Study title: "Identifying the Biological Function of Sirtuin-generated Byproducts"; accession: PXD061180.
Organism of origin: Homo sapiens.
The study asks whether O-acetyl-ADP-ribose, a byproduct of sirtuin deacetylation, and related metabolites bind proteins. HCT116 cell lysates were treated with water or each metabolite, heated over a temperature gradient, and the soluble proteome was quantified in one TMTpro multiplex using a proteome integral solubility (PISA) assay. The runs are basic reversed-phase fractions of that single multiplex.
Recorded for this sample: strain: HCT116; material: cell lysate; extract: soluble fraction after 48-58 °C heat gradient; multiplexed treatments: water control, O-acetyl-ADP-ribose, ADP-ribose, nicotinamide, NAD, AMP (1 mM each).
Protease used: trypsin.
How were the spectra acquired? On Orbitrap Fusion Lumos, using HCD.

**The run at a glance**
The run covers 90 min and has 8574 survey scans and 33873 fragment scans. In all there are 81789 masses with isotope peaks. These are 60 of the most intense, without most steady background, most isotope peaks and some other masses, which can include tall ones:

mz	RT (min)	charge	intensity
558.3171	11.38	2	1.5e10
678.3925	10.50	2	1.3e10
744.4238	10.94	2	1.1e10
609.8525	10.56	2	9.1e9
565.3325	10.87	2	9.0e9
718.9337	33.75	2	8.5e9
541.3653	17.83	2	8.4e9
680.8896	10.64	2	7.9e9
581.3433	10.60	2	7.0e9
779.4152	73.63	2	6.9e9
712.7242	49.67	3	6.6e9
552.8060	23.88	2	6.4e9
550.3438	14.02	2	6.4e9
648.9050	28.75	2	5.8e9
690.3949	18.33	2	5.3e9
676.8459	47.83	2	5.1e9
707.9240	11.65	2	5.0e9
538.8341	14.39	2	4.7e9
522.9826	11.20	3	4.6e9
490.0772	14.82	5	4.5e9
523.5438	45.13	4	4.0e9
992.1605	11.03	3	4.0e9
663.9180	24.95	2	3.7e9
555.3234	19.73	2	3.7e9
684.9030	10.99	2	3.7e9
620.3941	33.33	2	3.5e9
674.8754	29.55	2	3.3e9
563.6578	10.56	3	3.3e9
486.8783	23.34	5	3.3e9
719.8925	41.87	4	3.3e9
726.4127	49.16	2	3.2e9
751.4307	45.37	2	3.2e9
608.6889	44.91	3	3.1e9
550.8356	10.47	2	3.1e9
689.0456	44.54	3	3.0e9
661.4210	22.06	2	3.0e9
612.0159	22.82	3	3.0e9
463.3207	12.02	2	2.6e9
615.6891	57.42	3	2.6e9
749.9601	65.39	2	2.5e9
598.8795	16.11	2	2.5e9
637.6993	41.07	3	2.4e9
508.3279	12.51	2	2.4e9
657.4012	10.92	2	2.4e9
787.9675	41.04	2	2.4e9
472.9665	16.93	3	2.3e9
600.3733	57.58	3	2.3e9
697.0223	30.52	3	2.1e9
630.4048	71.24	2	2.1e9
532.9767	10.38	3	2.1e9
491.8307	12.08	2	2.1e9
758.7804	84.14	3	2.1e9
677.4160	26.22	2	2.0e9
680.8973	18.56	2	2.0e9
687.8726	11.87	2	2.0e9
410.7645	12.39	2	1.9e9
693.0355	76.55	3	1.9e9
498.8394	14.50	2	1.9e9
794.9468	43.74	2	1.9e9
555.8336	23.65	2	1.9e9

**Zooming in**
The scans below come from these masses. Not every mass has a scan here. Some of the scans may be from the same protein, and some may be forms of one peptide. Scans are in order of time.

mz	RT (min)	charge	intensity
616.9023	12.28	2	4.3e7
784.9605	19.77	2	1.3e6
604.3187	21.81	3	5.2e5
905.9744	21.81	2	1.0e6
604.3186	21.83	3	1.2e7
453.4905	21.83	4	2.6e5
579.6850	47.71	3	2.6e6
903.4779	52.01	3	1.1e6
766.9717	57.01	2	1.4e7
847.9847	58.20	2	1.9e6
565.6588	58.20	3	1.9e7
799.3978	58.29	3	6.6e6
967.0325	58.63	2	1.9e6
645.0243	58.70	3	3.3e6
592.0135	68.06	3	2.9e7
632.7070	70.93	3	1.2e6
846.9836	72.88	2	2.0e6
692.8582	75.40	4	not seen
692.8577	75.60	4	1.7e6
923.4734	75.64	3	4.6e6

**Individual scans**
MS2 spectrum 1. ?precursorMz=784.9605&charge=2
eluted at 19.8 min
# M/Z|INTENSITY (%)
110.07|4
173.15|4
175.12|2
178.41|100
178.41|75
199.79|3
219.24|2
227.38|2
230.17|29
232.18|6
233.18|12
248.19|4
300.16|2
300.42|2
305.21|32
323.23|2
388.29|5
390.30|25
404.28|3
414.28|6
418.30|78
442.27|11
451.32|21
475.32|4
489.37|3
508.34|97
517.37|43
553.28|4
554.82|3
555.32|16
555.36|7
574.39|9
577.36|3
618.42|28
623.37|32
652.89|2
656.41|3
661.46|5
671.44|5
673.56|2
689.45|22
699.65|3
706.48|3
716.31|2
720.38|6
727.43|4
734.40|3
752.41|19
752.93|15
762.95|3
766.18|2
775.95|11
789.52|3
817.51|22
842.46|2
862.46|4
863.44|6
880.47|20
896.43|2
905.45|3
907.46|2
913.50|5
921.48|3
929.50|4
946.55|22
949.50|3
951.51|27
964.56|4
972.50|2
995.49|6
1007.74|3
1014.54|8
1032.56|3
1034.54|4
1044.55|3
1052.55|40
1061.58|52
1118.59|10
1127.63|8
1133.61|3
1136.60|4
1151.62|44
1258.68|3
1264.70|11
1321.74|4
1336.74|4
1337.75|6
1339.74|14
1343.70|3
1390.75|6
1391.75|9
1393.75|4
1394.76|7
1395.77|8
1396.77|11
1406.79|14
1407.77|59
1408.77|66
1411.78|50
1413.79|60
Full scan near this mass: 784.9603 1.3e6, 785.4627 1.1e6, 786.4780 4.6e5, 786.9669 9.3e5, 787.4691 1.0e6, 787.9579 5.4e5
Best hit: [+304.2071]-IVTAQEN[+0.9840]GK[+304.2071]
Conf.: 99%
Lower-ranked matches: none
Protein: WD repeat-containing protein 44 (WDR44, Q5JSH3)
Fragment annotation: 508.34 [y2]; 418.30 [b1]; 1061.58 [b7]; 1151.62 [y8]; 517.37 [b2]; 1052.55 [y7]; 623.37 [y3]; 305.21 [intact tag]; 618.42 [b3]; 951.51 [y6]; 390.30 [a1]; 817.51 [b5]; 689.45 [b4]; 946.55 [b6]; 451.32 [y1]; 880.47 [y5]; 752.41 [y4]; 775.95 [precursor-H2O^2+]; 863.44 [y5-NH3]; 661.46 [a4]; 671.44 [b4-H2O]; 862.46 [y5-H2O]; 1034.54 [y7-H2O]; 734.40 [y4-H2O]; 789.52 [a5]; 489.37 [a2]; 1133.61 [y8-H2O]; 1044.55 [b7-NH3]

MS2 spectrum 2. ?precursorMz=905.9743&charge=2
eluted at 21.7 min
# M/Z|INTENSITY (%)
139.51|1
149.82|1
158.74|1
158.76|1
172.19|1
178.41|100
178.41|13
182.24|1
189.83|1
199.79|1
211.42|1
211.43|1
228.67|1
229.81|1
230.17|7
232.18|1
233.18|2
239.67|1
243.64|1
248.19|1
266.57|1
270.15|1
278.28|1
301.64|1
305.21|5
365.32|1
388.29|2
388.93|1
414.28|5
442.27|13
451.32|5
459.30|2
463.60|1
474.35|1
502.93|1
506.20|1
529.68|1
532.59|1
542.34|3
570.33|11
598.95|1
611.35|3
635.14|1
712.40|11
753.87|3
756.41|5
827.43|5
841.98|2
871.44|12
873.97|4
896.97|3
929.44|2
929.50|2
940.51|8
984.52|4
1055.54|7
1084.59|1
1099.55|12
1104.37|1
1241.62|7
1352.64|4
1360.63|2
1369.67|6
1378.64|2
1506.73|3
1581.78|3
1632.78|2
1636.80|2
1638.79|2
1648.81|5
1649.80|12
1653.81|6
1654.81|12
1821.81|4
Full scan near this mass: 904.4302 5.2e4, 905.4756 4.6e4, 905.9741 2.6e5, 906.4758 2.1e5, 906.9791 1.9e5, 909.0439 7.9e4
Best hit: [+304.2071]-HQWDLDTC[+57.0215]K[+304.2071]
Conf.: 99%
Lower-ranked matches: none
Protein: Rab9 effector protein with kelch motifs (RABEPK, Q7Z6M1)
Fragment annotation: 442.27 [b1]; 1099.55 [b6]; 871.44 [b4]; 712.40 [y3]; 570.33 [b2]; 940.51 [y5]; 1241.62 [y7]; 1055.54 [y6]; 1369.67 [y8]; 756.41 [b3]; 414.28 [a1]; 451.32 [y1]; 827.43 [y4]; 305.21 [intact tag]; 984.52 [b5]; 1352.64 [y8-NH3]; 611.35 [y2]; 542.34 [a2]; 896.97 [precursor-H2O^2+]; 1360.63 [b8]

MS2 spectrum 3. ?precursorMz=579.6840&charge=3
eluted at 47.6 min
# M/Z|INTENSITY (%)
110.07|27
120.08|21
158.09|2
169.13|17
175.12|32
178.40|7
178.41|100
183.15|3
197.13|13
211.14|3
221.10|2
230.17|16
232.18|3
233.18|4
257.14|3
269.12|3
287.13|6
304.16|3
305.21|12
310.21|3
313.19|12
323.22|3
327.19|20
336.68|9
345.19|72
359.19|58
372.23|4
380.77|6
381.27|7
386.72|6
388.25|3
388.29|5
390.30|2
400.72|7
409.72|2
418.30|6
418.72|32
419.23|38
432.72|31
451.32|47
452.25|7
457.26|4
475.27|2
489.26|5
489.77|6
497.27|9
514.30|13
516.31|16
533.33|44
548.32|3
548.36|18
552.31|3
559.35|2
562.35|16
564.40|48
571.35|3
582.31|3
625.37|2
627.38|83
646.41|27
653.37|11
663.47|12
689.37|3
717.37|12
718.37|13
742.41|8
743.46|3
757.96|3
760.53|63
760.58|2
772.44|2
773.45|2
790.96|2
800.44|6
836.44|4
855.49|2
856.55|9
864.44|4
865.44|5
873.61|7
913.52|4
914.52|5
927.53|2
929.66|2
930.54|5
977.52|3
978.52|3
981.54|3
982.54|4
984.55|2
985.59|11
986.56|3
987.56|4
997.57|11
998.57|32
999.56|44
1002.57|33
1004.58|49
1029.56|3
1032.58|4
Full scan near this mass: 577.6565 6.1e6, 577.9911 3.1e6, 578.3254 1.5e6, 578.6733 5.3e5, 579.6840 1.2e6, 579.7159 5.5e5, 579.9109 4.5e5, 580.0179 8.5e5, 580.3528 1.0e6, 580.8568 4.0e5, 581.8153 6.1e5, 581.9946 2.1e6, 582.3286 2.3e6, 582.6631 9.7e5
Best hit: [+304.2071]-M[+15.9949]QHFLPVLK[+304.2071]
Conf.: 99%
Lower-ranked matches: none
Protein: Importin-7 (IPO7, O95373)
Fragment annotation: 760.53 [y4]; 359.19 [b3^2+]; 564.40 [y2]; 451.32 [y1]; 432.72 [b4^2+]; 110.07 [imm(H)]; 120.08 [imm(F)]; 516.31 [b2-CH4SO]; 305.21 [intact tag]; 717.37 [b3]; 663.47 [y3]; 653.37 [b3-CH4SO]; 873.61 [y5]; 452.25 [b1]; 489.77 [b5^2+ iso1]; 380.77 [y4^2+]; 800.44 [b4-CH4SO]; 489.26 [b5^2+]; 914.52 [b5-CH4SO iso1]; 913.52 [b5-CH4SO]; 836.44 [a4]; 864.44 [b4]; 552.31 [a2]; 978.52 [b5 iso1]; 310.21 [internal LPV]; 689.37 [a3]; 977.52 [b5]

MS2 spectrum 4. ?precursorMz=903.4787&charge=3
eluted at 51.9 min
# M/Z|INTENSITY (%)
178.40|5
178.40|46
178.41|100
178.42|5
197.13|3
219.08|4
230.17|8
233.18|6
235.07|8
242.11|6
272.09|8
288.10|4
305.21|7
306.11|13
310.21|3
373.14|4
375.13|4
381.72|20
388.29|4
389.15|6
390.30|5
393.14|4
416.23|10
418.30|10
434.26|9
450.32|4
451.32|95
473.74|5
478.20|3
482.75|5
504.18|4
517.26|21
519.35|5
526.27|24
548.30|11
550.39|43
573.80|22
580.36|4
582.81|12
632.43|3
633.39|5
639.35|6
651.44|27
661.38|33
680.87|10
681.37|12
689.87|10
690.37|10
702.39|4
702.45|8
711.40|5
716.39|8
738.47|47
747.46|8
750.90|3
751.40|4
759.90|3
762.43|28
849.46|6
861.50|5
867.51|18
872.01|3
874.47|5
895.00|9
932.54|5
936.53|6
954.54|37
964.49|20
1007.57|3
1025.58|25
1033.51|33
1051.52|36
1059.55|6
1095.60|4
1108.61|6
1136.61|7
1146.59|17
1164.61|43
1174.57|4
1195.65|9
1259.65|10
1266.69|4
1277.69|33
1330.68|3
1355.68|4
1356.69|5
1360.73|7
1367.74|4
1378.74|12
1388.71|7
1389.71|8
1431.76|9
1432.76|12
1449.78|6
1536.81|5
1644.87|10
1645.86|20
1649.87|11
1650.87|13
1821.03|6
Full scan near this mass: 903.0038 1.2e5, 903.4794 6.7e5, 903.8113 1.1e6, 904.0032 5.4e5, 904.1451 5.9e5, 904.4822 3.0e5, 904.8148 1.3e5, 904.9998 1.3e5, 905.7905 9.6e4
Best hit: [+304.2071]-ENITSDSLLTASM[+15.9949]ASESTVK[+304.2071]
Conf.: 99%
Lower-ranked matches: none
Protein: WD repeat-containing protein 44 (WDR44, Q5JSH3)
Fragment annotation: 451.32 [y1]; 738.47 [y4]; 1164.61 [b8]; 550.39 [y2]; 954.54 [y6]; 1051.52 [b7]; 1033.51 [b7-H2O]; 1277.69 [b9]; 661.38 [b3]; 762.43 [b4]; 651.44 [y3]; 1025.58 [y7]; 964.49 [b6]; 867.51 [y5]; 1146.59 [b8-H2O]; 306.11 [internal ASM[+15.9949]]; 1432.76 [b11-NH3]; 1378.74 [b10]; 548.30 [b2]; 1259.65 [y9]; 1195.65 [y9-CH4SO]; 434.26 [b1]; 235.07 [internal SM[+15.9949]]; 1360.73 [b10-H2O]; 305.21 [intact tag]; 1136.61 [a8]; 1449.78 [b11]; 936.53 [y6-H2O]; 1108.61 [y8-CH4SO]; 849.46 [b5]; 633.39 [a3]; 1536.81 [b12]; 219.08 [internal M[+15.9949]A]; 1367.74 [y11-CH4SO]; 288.10 [internal ASM[+15.9949]-H2O]; 1266.69 [y10-CH4SO]; 393.14 [internal SM[+15.9949]AS]; 1330.68 [y10]; 1007.57 [y7-H2O]

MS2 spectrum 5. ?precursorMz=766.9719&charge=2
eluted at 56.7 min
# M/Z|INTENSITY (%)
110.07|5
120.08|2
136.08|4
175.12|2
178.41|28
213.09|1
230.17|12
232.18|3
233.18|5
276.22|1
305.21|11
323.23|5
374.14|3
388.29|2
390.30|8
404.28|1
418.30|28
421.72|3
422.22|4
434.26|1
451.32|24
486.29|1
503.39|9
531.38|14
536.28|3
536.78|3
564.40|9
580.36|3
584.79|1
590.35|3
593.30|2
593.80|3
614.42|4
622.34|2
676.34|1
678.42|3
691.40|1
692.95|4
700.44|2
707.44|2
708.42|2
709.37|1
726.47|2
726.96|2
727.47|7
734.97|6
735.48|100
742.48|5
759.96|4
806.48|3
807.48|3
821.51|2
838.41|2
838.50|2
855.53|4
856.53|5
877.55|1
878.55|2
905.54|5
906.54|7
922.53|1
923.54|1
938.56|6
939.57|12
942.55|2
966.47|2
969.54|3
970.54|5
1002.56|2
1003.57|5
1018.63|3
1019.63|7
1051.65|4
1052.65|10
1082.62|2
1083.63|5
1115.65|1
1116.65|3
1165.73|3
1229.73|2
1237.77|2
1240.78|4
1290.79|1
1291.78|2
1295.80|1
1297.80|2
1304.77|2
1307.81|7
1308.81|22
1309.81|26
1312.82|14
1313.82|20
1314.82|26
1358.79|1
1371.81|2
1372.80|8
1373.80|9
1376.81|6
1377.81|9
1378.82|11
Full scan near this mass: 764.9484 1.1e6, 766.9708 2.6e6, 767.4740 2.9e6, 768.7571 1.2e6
Best hit: [+304.2071]-LIM[+15.9949]QYLK[+304.2071]
Conf.: 99%
Lower-ranked matches: none
Protein: WD40 repeat-containing protein SMU1 (SMU1, Q2TAY7)
Fragment annotation: 418.30 [b1]; 451.32 [y1]; 531.38 [b2]; 305.21 [intact tag]; 564.40 [y2]; 503.39 [a2]; 390.30 [a1]; 727.47 [y3]; 734.97 [precursor-CH4SO^2+]; 938.56 [y5-CH4SO]; 742.48 [b4-CH4SO]; 905.54 [b5-CH4SO]; 136.08 [imm(Y)]; 855.53 [y4]; 614.42 [b3-CH4SO]; 1051.65 [y6-CH4SO]; 1018.63 [b6-CH4SO]; 678.42 [b3]; 806.48 [b4]; 969.54 [b5]; 838.50 [y4-NH3]; 1082.62 [b6]; 1002.56 [y5]; 1115.65 [y6]

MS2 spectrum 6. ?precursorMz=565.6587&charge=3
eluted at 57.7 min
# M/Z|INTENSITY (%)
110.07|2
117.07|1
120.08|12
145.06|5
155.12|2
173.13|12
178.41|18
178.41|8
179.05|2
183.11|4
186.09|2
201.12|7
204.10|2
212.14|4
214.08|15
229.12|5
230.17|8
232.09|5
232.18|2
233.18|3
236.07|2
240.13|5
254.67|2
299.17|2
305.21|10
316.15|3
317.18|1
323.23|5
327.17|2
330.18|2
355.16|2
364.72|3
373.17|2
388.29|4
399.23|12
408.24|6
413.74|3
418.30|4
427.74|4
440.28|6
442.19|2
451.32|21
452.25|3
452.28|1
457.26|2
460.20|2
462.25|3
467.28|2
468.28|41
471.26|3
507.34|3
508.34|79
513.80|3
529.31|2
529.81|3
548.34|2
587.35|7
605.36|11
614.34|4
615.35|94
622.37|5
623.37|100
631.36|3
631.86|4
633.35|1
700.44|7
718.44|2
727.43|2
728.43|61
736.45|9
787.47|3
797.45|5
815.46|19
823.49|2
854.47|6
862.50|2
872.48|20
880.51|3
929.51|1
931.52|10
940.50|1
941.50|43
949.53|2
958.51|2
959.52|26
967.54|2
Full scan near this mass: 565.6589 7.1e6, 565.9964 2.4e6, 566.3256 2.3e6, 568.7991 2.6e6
Best hit: [+304.2071]-YFLSGSLDGK[+304.2071]
Conf.: 99%
Lower-ranked matches: none
Protein: WD repeat-containing protein 44 (WDR44, Q5JSH3)
Fragment annotation: 623.37 [y3]; 615.35 [b2]; 508.34 [y2]; 728.43 [b3]; 941.50 [b6-H2O]; 468.28 [b1]; 959.52 [b6]; 451.32 [y1]; 872.48 [b5]; 815.46 [b4]; 214.08 [internal SGS-H2O]; 173.13 [internal LS-CO]; 120.08 [imm(F)]; 605.36 [y3-H2O]; 931.52 [a6]; 305.21 [intact tag]; 736.45 [y4]; 700.44 [a3]; 587.35 [a2]; 201.12 [internal LS]; 440.28 [a1]; 854.47 [b5-H2O]; 145.06 [internal SG]; 232.09 [internal SGS]; 229.12 [internal LD]; 797.45 [b4-H2O]; 614.34 [y9^2+]; 183.11 [internal LS-H2O]; 787.47 [a4]; 316.15 [internal SLD]; 880.51 [y6]; 823.49 [y5]; 967.54 [y7]; 373.17 [internal GSLD]; 718.44 [y4-H2O]; 949.53 [y7-H2O]; 254.67 [y2^2+]; 862.50 [y6-H2O]; 117.07 [internal SG-CO]

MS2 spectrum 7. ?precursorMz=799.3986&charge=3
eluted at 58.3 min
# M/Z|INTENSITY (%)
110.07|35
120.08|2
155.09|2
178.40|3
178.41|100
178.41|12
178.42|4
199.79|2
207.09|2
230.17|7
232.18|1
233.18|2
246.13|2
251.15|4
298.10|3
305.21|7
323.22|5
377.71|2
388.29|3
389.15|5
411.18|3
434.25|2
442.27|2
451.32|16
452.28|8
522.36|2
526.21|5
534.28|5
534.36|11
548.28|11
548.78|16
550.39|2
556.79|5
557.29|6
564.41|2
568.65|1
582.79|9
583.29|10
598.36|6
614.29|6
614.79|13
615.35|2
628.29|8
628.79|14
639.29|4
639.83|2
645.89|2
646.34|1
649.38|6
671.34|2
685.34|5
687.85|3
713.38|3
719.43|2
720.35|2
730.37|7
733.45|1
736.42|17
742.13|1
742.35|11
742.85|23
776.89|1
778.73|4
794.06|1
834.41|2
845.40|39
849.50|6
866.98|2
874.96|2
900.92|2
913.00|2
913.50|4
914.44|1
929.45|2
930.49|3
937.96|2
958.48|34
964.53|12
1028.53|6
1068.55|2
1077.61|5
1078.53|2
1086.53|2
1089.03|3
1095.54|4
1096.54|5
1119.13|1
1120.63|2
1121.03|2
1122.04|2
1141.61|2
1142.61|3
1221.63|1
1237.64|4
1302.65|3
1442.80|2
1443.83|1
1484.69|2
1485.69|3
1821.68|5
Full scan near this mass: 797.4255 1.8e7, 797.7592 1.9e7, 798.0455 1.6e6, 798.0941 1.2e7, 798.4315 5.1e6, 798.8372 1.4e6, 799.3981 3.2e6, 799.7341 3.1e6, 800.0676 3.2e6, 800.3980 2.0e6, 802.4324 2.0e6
Best hit: [+304.2071]-FYDDLHC[+57.0215]IDISDM[+15.9949]K[+304.2071]
Conf.: 99%
Lower-ranked matches: none
Protein: Rab9 effector protein with kelch motifs (RABEPK, Q7Z6M1)
Fragment annotation: 845.40 [b4]; 110.07 [imm(H)]; 958.48 [b5]; 736.42 [y4-CH4SO]; 451.32 [y1]; 964.53 [y6-CH4SO]; 548.28 [b6^2+]; 742.35 [b9^2+]; 534.36 [y2-CH4SO]; 628.29 [b7^2+]; 452.28 [b1]; 305.21 [intact tag]; 730.37 [b3]; 849.50 [y5-CH4SO]; 598.36 [y2]; 1028.53 [y6]; 649.38 [y3-CH4SO]; 526.21 [internal DLHC[+57.0215]]; 1077.61 [y7-CH4SO]; 389.15 [internal C[+57.0215]ID]; 1096.54 [b6 iso1]; 1237.64 [y8-CH4SO]; 913.50 [y5]; 1095.54 [b6]; 411.18 [internal LHC[+57.0215]]; 930.49 [a5]; 713.38 [y3]; 1141.61 [y7]; 120.08 [imm(F)]; 615.35 [b2]

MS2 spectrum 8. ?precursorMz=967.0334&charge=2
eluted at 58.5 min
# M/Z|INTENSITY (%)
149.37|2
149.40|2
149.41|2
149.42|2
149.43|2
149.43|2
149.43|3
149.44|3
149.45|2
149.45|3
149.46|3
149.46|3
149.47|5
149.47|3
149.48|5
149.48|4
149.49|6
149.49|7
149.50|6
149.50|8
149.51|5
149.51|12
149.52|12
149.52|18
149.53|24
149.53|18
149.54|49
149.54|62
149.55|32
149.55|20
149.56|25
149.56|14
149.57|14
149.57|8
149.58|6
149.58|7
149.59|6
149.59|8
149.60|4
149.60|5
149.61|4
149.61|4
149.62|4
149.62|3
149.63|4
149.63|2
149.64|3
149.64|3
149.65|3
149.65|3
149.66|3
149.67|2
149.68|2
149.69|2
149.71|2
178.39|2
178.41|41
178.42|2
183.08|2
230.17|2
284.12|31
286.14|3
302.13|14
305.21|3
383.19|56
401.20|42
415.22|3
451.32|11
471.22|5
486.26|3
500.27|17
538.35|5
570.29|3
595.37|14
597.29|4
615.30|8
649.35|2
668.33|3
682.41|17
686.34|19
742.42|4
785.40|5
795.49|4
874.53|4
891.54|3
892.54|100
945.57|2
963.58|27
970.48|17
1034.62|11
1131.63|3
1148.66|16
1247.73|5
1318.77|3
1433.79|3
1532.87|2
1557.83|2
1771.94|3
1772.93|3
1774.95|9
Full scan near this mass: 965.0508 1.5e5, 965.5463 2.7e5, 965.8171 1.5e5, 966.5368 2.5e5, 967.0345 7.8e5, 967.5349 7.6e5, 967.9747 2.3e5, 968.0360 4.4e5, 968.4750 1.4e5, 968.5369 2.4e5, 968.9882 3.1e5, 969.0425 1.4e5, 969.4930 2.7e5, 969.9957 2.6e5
Best hit: [+42.0106]-SATVVDAVNAAPLSGSK[+304.2071]
Conf.: 99%
Lower-ranked matches: none
Protein: Pre-mRNA-splicing factor SLU7 (SLU7, O95391)
Fragment annotation: 892.54 [y6]; 383.19 [b4-H2O]; 401.20 [b4]; 284.12 [b3-H2O]; 963.58 [y7]; 686.34 [b7]; 500.27 [b5]; 970.48 [b10]; 682.41 [y4]; 1148.66 [y9]; 302.13 [b3]; 595.37 [y3]; 451.32 [y1]; 1034.62 [y8]; 615.30 [b6]; 1247.73 [y10]; 785.40 [b8]; 538.35 [y2]; 874.53 [y6-H2O]; 597.29 [b6-H2O]; 795.49 [y5]; 1131.63 [y9-NH3]; 305.21 [intact tag]; 1433.79 [y12]; 415.22 [internal TVVD]; 286.14 [internal VDA]; 668.33 [b7-H2O]; 1318.77 [y11]; 1532.87 [y13]; 183.08 [b2-H2O]; 945.57 [y7-H2O]

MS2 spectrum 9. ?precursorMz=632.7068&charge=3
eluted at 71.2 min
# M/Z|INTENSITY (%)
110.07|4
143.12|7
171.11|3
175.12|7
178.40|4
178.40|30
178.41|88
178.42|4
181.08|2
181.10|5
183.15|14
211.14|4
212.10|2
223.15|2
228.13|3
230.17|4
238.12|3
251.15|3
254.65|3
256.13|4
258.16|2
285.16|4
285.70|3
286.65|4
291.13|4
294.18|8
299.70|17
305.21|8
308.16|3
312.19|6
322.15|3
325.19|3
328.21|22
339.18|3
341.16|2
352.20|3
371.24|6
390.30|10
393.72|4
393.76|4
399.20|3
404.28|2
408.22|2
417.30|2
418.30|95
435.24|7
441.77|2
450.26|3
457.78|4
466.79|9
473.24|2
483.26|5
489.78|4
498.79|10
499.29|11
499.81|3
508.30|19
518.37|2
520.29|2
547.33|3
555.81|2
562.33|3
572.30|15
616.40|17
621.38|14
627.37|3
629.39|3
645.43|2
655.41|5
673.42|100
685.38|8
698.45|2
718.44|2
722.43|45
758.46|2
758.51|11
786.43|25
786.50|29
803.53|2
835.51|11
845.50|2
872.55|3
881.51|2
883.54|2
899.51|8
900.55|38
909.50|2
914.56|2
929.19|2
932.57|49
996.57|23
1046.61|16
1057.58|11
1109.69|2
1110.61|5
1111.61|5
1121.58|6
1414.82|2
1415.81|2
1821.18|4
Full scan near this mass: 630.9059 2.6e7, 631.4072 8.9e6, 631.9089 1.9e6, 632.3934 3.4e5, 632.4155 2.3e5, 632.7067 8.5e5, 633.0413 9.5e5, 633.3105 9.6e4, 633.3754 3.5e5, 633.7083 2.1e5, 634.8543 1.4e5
Best hit: [+304.2071]-LPTGINPLTLHIM[+15.9949]R
Conf.: 99%
Lower-ranked matches: none
Protein: WD repeat-containing protein 44 (WDR44, Q5JSH3)
Fragment annotation: 673.42 [b4]; 418.30 [b1]; 932.57 [y8-CH4SO]; 722.43 [b11-H2O^2+]; 900.55 [b6]; 786.50 [b5]; 786.43 [y6]; 996.57 [y8]; 508.30 [y4-CH4SO]; 616.40 [b3]; 1046.61 [y9-CH4SO]; 572.30 [y4]; 183.15 [internal PL-CO]; 621.38 [y5-CH4SO]; 835.51 [y7-CH4SO]; 758.51 [a5]; 499.29 [y8^2+ iso1]; 390.30 [a1]; 498.79 [y8^2+]; 466.79 [y8-CH4SO^2+]; 305.21 [intact tag]; 685.38 [y5]; 899.51 [y7]; 294.18 [internal PLT-H2O]; 435.24 [y3]; 143.12 [internal GI-CO]; 175.12 [y1]; 312.19 [internal PLT]; 371.24 [y3-CH4SO]; 655.41 [b4-H2O]; 1111.61 [y9 iso1]; 483.26 [internal PTGIN]; 1110.61 [y9]; 211.14 [internal PL]; 286.65 [y4^2+]; 110.07 [imm(H)]; 256.13 [internal PTG]; 393.72 [y6^2+]; 489.78 [y8-H2O^2+]; 285.16 [internal GIN]; 171.11 [internal GI]; 251.15 [internal LH]; 238.12 [internal PTG-H2O]; 228.13 [internal IN]; 322.15 [y2]; 872.55 [a6]; 562.33 [internal PLTLH]; 450.26 [y7^2+]; 325.19 [internal INP]; 352.20 [internal TLH]; 254.65 [y4-CH4SO^2+]; 258.16 [y2-CH4SO]; 212.10 [internal NP]; 1415.81 [y13-CH4SO iso1]; 1414.82 [y13-CH4SO]; 645.43 [a4]; 223.15 [internal LH-CO]; 555.81 [y9^2+]; 881.51 [y7-H2O]

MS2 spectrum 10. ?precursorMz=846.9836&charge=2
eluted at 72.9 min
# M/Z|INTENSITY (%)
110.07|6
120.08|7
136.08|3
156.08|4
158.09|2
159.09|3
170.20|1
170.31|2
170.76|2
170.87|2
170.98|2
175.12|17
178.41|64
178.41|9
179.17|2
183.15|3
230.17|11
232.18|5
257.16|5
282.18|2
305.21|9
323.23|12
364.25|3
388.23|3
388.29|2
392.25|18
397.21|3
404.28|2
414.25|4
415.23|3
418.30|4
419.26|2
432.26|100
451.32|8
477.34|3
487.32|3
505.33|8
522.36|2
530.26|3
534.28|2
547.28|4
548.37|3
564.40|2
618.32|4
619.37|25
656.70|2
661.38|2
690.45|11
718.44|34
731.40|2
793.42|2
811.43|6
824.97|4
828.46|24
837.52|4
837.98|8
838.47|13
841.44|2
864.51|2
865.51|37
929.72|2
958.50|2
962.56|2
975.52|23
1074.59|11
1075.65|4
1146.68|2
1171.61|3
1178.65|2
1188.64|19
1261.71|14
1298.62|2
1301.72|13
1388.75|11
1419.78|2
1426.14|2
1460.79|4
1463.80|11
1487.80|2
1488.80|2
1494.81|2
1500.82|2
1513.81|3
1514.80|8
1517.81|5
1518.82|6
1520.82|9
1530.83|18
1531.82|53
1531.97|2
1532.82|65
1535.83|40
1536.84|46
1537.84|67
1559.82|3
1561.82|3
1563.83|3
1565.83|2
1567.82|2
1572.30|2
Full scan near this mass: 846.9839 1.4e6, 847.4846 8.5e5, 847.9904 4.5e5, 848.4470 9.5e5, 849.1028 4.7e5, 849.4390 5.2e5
Best hit: [+304.2071]-SLNVFPLADGTVR
Conf.: 99%
Lower-ranked matches: none
Protein: C-Jun-amino-terminal kinase-interacting protein 3 (MAPK8IP3, Q9UPT6)
Fragment annotation: 432.26 [y4]; 865.51 [b5]; 718.44 [b4]; 619.37 [b3]; 828.46 [y8]; 975.52 [y9]; 1188.64 [y11]; 392.25 [b1]; 175.12 [y1]; 1261.71 [b9]; 838.47 [precursor-NH3^2+]; 1301.72 [y12]; 690.45 [a4]; 1074.59 [y10]; 305.21 [intact tag]; 837.98 [precursor-H2O^2+]; 505.33 [b2]; 120.08 [imm(F)]; 811.43 [y8-NH3]; 257.16 [y2-NH3]; 837.52 [a5]; 547.28 [y5]; 618.32 [y6]; 1075.65 [b7]; 414.25 [y4-H2O]; 477.34 [a2]; 397.21 [internal PLAD]; 487.32 [b2-H2O]; 530.26 [y5-NH3]; 364.25 [a1]; 1171.61 [y11-NH3]; 415.23 [y4-NH3]; 958.50 [y9-NH3]; 1146.68 [b8]; 282.18 [internal PLA]; 731.40 [y7]; 158.09 [y1-NH3]; 962.56 [b6]; 1419.78 [b11]

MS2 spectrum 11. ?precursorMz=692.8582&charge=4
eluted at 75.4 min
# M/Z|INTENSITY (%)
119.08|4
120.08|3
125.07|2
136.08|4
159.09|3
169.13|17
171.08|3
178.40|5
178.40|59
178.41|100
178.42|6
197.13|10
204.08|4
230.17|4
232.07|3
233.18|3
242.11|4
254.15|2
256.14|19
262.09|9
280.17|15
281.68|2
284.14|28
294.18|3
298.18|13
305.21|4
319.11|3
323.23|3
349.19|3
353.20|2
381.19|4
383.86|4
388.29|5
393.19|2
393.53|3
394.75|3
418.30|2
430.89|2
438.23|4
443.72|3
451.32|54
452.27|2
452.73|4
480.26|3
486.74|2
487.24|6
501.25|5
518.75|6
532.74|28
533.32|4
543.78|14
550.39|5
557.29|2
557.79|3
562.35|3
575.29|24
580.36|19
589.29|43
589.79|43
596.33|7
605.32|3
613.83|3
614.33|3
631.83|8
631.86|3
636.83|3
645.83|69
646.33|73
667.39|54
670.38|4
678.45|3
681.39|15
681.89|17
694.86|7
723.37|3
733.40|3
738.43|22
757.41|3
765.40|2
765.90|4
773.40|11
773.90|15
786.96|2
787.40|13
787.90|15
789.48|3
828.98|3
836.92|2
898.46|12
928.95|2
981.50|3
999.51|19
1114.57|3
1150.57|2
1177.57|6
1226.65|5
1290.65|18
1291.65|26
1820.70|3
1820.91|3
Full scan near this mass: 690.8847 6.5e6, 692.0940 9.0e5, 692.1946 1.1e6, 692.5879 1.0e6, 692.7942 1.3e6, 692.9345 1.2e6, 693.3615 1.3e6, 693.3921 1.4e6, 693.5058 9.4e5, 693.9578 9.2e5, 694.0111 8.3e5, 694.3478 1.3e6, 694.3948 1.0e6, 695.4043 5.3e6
Best hit: [+304.2071]-LDHSM[+15.9949]C[+57.0215]IIPWPVTC[+57.0215]ASEK[+304.2071]
Conf.: 99%
Lower-ranked matches: none
Protein: Rab9 effector protein with kelch motifs (RABEPK, Q7Z6M1)
Fragment annotation: 646.33 [b8^2+ iso1]; 645.83 [b8^2+]; 667.39 [y3]; 451.32 [y1]; 589.79 [b7^2+ iso1]; 589.29 [b7^2+]; 532.74 [b6^2+]; 1291.65 [b8 iso1]; 738.43 [y4]; 999.51 [y6]; 580.36 [y2]; 1290.65 [b8]; 787.90 [b10^2+ iso1]; 280.17 [internal PVT-H2O]; 298.18 [internal PVT]; 787.40 [b10^2+]; 898.46 [y5]; 1177.57 [b7]; 1226.65 [b8-CH4SO]; 452.73 [b5^2+]; 381.19 [internal PWP]; 670.38 [b3]; 533.32 [b2]; 305.21 [intact tag]; 159.09 [imm(W)]; 319.11 [internal C[+57.0215]AS]; 480.26 [internal PWPV]; 981.50 [y6-H2O]; 562.35 [y2-H2O]; 443.72 [b5-H2O^2+]; 636.83 [b8-H2O^2+]; 757.41 [b4]; 418.30 [b1]; 281.68 [y2-H2O^2+]

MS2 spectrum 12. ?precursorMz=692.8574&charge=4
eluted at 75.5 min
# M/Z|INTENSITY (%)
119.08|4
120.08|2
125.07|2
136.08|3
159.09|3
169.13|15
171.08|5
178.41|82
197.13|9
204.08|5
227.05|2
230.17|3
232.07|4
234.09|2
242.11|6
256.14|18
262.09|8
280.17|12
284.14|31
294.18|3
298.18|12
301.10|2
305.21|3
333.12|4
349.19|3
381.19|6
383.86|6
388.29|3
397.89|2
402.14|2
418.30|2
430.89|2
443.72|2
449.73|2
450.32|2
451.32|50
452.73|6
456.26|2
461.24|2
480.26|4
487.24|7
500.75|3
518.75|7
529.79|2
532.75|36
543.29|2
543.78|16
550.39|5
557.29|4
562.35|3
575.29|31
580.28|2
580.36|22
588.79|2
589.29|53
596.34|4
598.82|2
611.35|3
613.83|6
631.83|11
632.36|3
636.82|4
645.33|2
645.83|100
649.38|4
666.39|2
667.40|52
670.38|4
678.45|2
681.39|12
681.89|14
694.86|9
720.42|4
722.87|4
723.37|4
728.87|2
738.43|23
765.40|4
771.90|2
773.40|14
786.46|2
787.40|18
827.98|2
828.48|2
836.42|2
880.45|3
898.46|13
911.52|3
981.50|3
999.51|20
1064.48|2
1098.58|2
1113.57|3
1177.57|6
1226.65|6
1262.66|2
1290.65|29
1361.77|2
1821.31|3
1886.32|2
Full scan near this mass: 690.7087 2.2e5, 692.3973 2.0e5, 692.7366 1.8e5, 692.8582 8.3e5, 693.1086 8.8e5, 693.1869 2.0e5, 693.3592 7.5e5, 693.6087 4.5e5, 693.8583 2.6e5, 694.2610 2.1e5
Same precursor as scan 11 and at about the same time. Shared peaks include that scan's b8^2+, b10^2+, y1, y2, y3, y4, y5 and y6.
Best hit: [+304.2071]-LDHSM[+15.9949]C[+57.0215]IIPWPVTC[+57.0215]ASEK[+304.2071]
Conf.: 99%
Lower-ranked matches: none
Protein: Rab9 effector protein with kelch motifs (RABEPK, Q7Z6M1)
Fragment annotation: 645.83 [b8^2+]; 589.29 [b7^2+]; 667.40 [y3]; 451.32 [y1]; 532.75 [b6^2+]; 284.14 [internal PW]; 1290.65 [b8]; 738.43 [y4]; 580.36 [y2]; 999.51 [y6]; 256.14 [internal PW-CO]; 787.40 [b10^2+]; 169.13 [internal PV-CO]; 898.46 [y5]; 280.17 [internal PVT-H2O]; 298.18 [internal PVT]; 197.13 [internal PV]; 262.09 [internal TC[+57.0215]]; 1226.65 [b8-CH4SO]; 1177.57 [b7]; 381.19 [internal PWP]; 452.73 [b5^2+]; 204.08 [internal C[+57.0215]A-CO]; 480.26 [internal PWPV]; 232.07 [internal C[+57.0215]A]; 333.12 [internal TC[+57.0215]A]; 720.42 [y4-H2O]; 636.82 [b8-H2O^2+]; 670.38 [b3]; 649.38 [y3-H2O]; 981.50 [y6-H2O]; 1113.57 [b7-CH4SO]; 305.21 [intact tag]; 159.09 [imm(W)]; 562.35 [y2-H2O]; 880.45 [y5-H2O]; 1064.48 [b6]; 234.09 [internal TC[+57.0215]-CO]; 1262.66 [a8]; 443.72 [b5-H2O^2+]; 418.30 [b1]; 449.73 [y5^2+]; 580.28 [b7-H2O^2+]; 1098.58 [y7]

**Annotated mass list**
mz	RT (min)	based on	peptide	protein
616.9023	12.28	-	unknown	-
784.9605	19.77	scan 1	[+304.2071]-IVTAQEN[+0.9840]GK[+304.2071]	WDR44
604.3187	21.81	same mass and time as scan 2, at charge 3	[+304.2071]-HQWDLDTC[+57.0215]K[+304.2071]	RABEPK
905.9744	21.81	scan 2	[+304.2071]-HQWDLDTC[+57.0215]K[+304.2071]	RABEPK
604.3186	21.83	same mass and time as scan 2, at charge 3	[+304.2071]-HQWDLDTC[+57.0215]K[+304.2071]	RABEPK
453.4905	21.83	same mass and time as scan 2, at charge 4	[+304.2071]-HQWDLDTC[+57.0215]K[+304.2071]	RABEPK
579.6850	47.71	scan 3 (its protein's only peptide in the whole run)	[+304.2071]-M[+15.9949]QHFLPVLK[+304.2071]	IPO7 (rests on one peptide)
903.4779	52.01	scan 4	[+304.2071]-ENITSDSLLTASM[+15.9949]ASESTVK[+304.2071]	WDR44
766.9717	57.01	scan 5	[+304.2071]-LIM[+15.9949]QYLK[+304.2071]	SMU1
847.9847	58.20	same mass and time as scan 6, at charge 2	[+304.2071]-YFLSGSLDGK[+304.2071]	WDR44
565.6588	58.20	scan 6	[+304.2071]-YFLSGSLDGK[+304.2071]	WDR44
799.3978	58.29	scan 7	[+304.2071]-FYDDLHC[+57.0215]IDISDM[+15.9949]K[+304.2071]	RABEPK
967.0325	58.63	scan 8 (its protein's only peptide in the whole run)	[+42.0106]-SATVVDAVNAAPLSGSK[+304.2071]	SLU7 (rests on one peptide)
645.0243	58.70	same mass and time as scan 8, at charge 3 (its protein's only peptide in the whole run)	[+42.0106]-SATVVDAVNAAPLSGSK[+304.2071]	SLU7 (rests on one peptide)
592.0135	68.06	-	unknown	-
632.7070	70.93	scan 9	[+304.2071]-LPTGINPLTLHIM[+15.9949]R	WDR44
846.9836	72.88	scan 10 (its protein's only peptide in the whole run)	[+304.2071]-SLNVFPLADGTVR	MAPK8IP3 (rests on one peptide)
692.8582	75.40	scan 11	[+304.2071]-LDHSM[+15.9949]C[+57.0215]IIPWPVTC[+57.0215]ASEK[+304.2071]	RABEPK
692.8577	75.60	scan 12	[+304.2071]-LDHSM[+15.9949]C[+57.0215]IIPWPVTC[+57.0215]ASEK[+304.2071]	RABEPK
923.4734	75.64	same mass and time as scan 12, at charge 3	[+304.2071]-LDHSM[+15.9949]C[+57.0215]IIPWPVTC[+57.0215]ASEK[+304.2071]	RABEPK

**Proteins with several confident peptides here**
- Scans 1, 4, 6 and 9: 4 peptides of WD repeat-containing protein 44 (WDR44, Q5JSH3). These scans cover residues 279-298, 315-323, 377-390 and 662-671 of its 913 residues.
- Scans 2, 7, 11 and 12: 3 peptides of Rab9 effector protein with kelch motifs (RABEPK, Q7Z6M1). These scans cover residues 73-81, 216-229 and 294-311 of its 372 residues.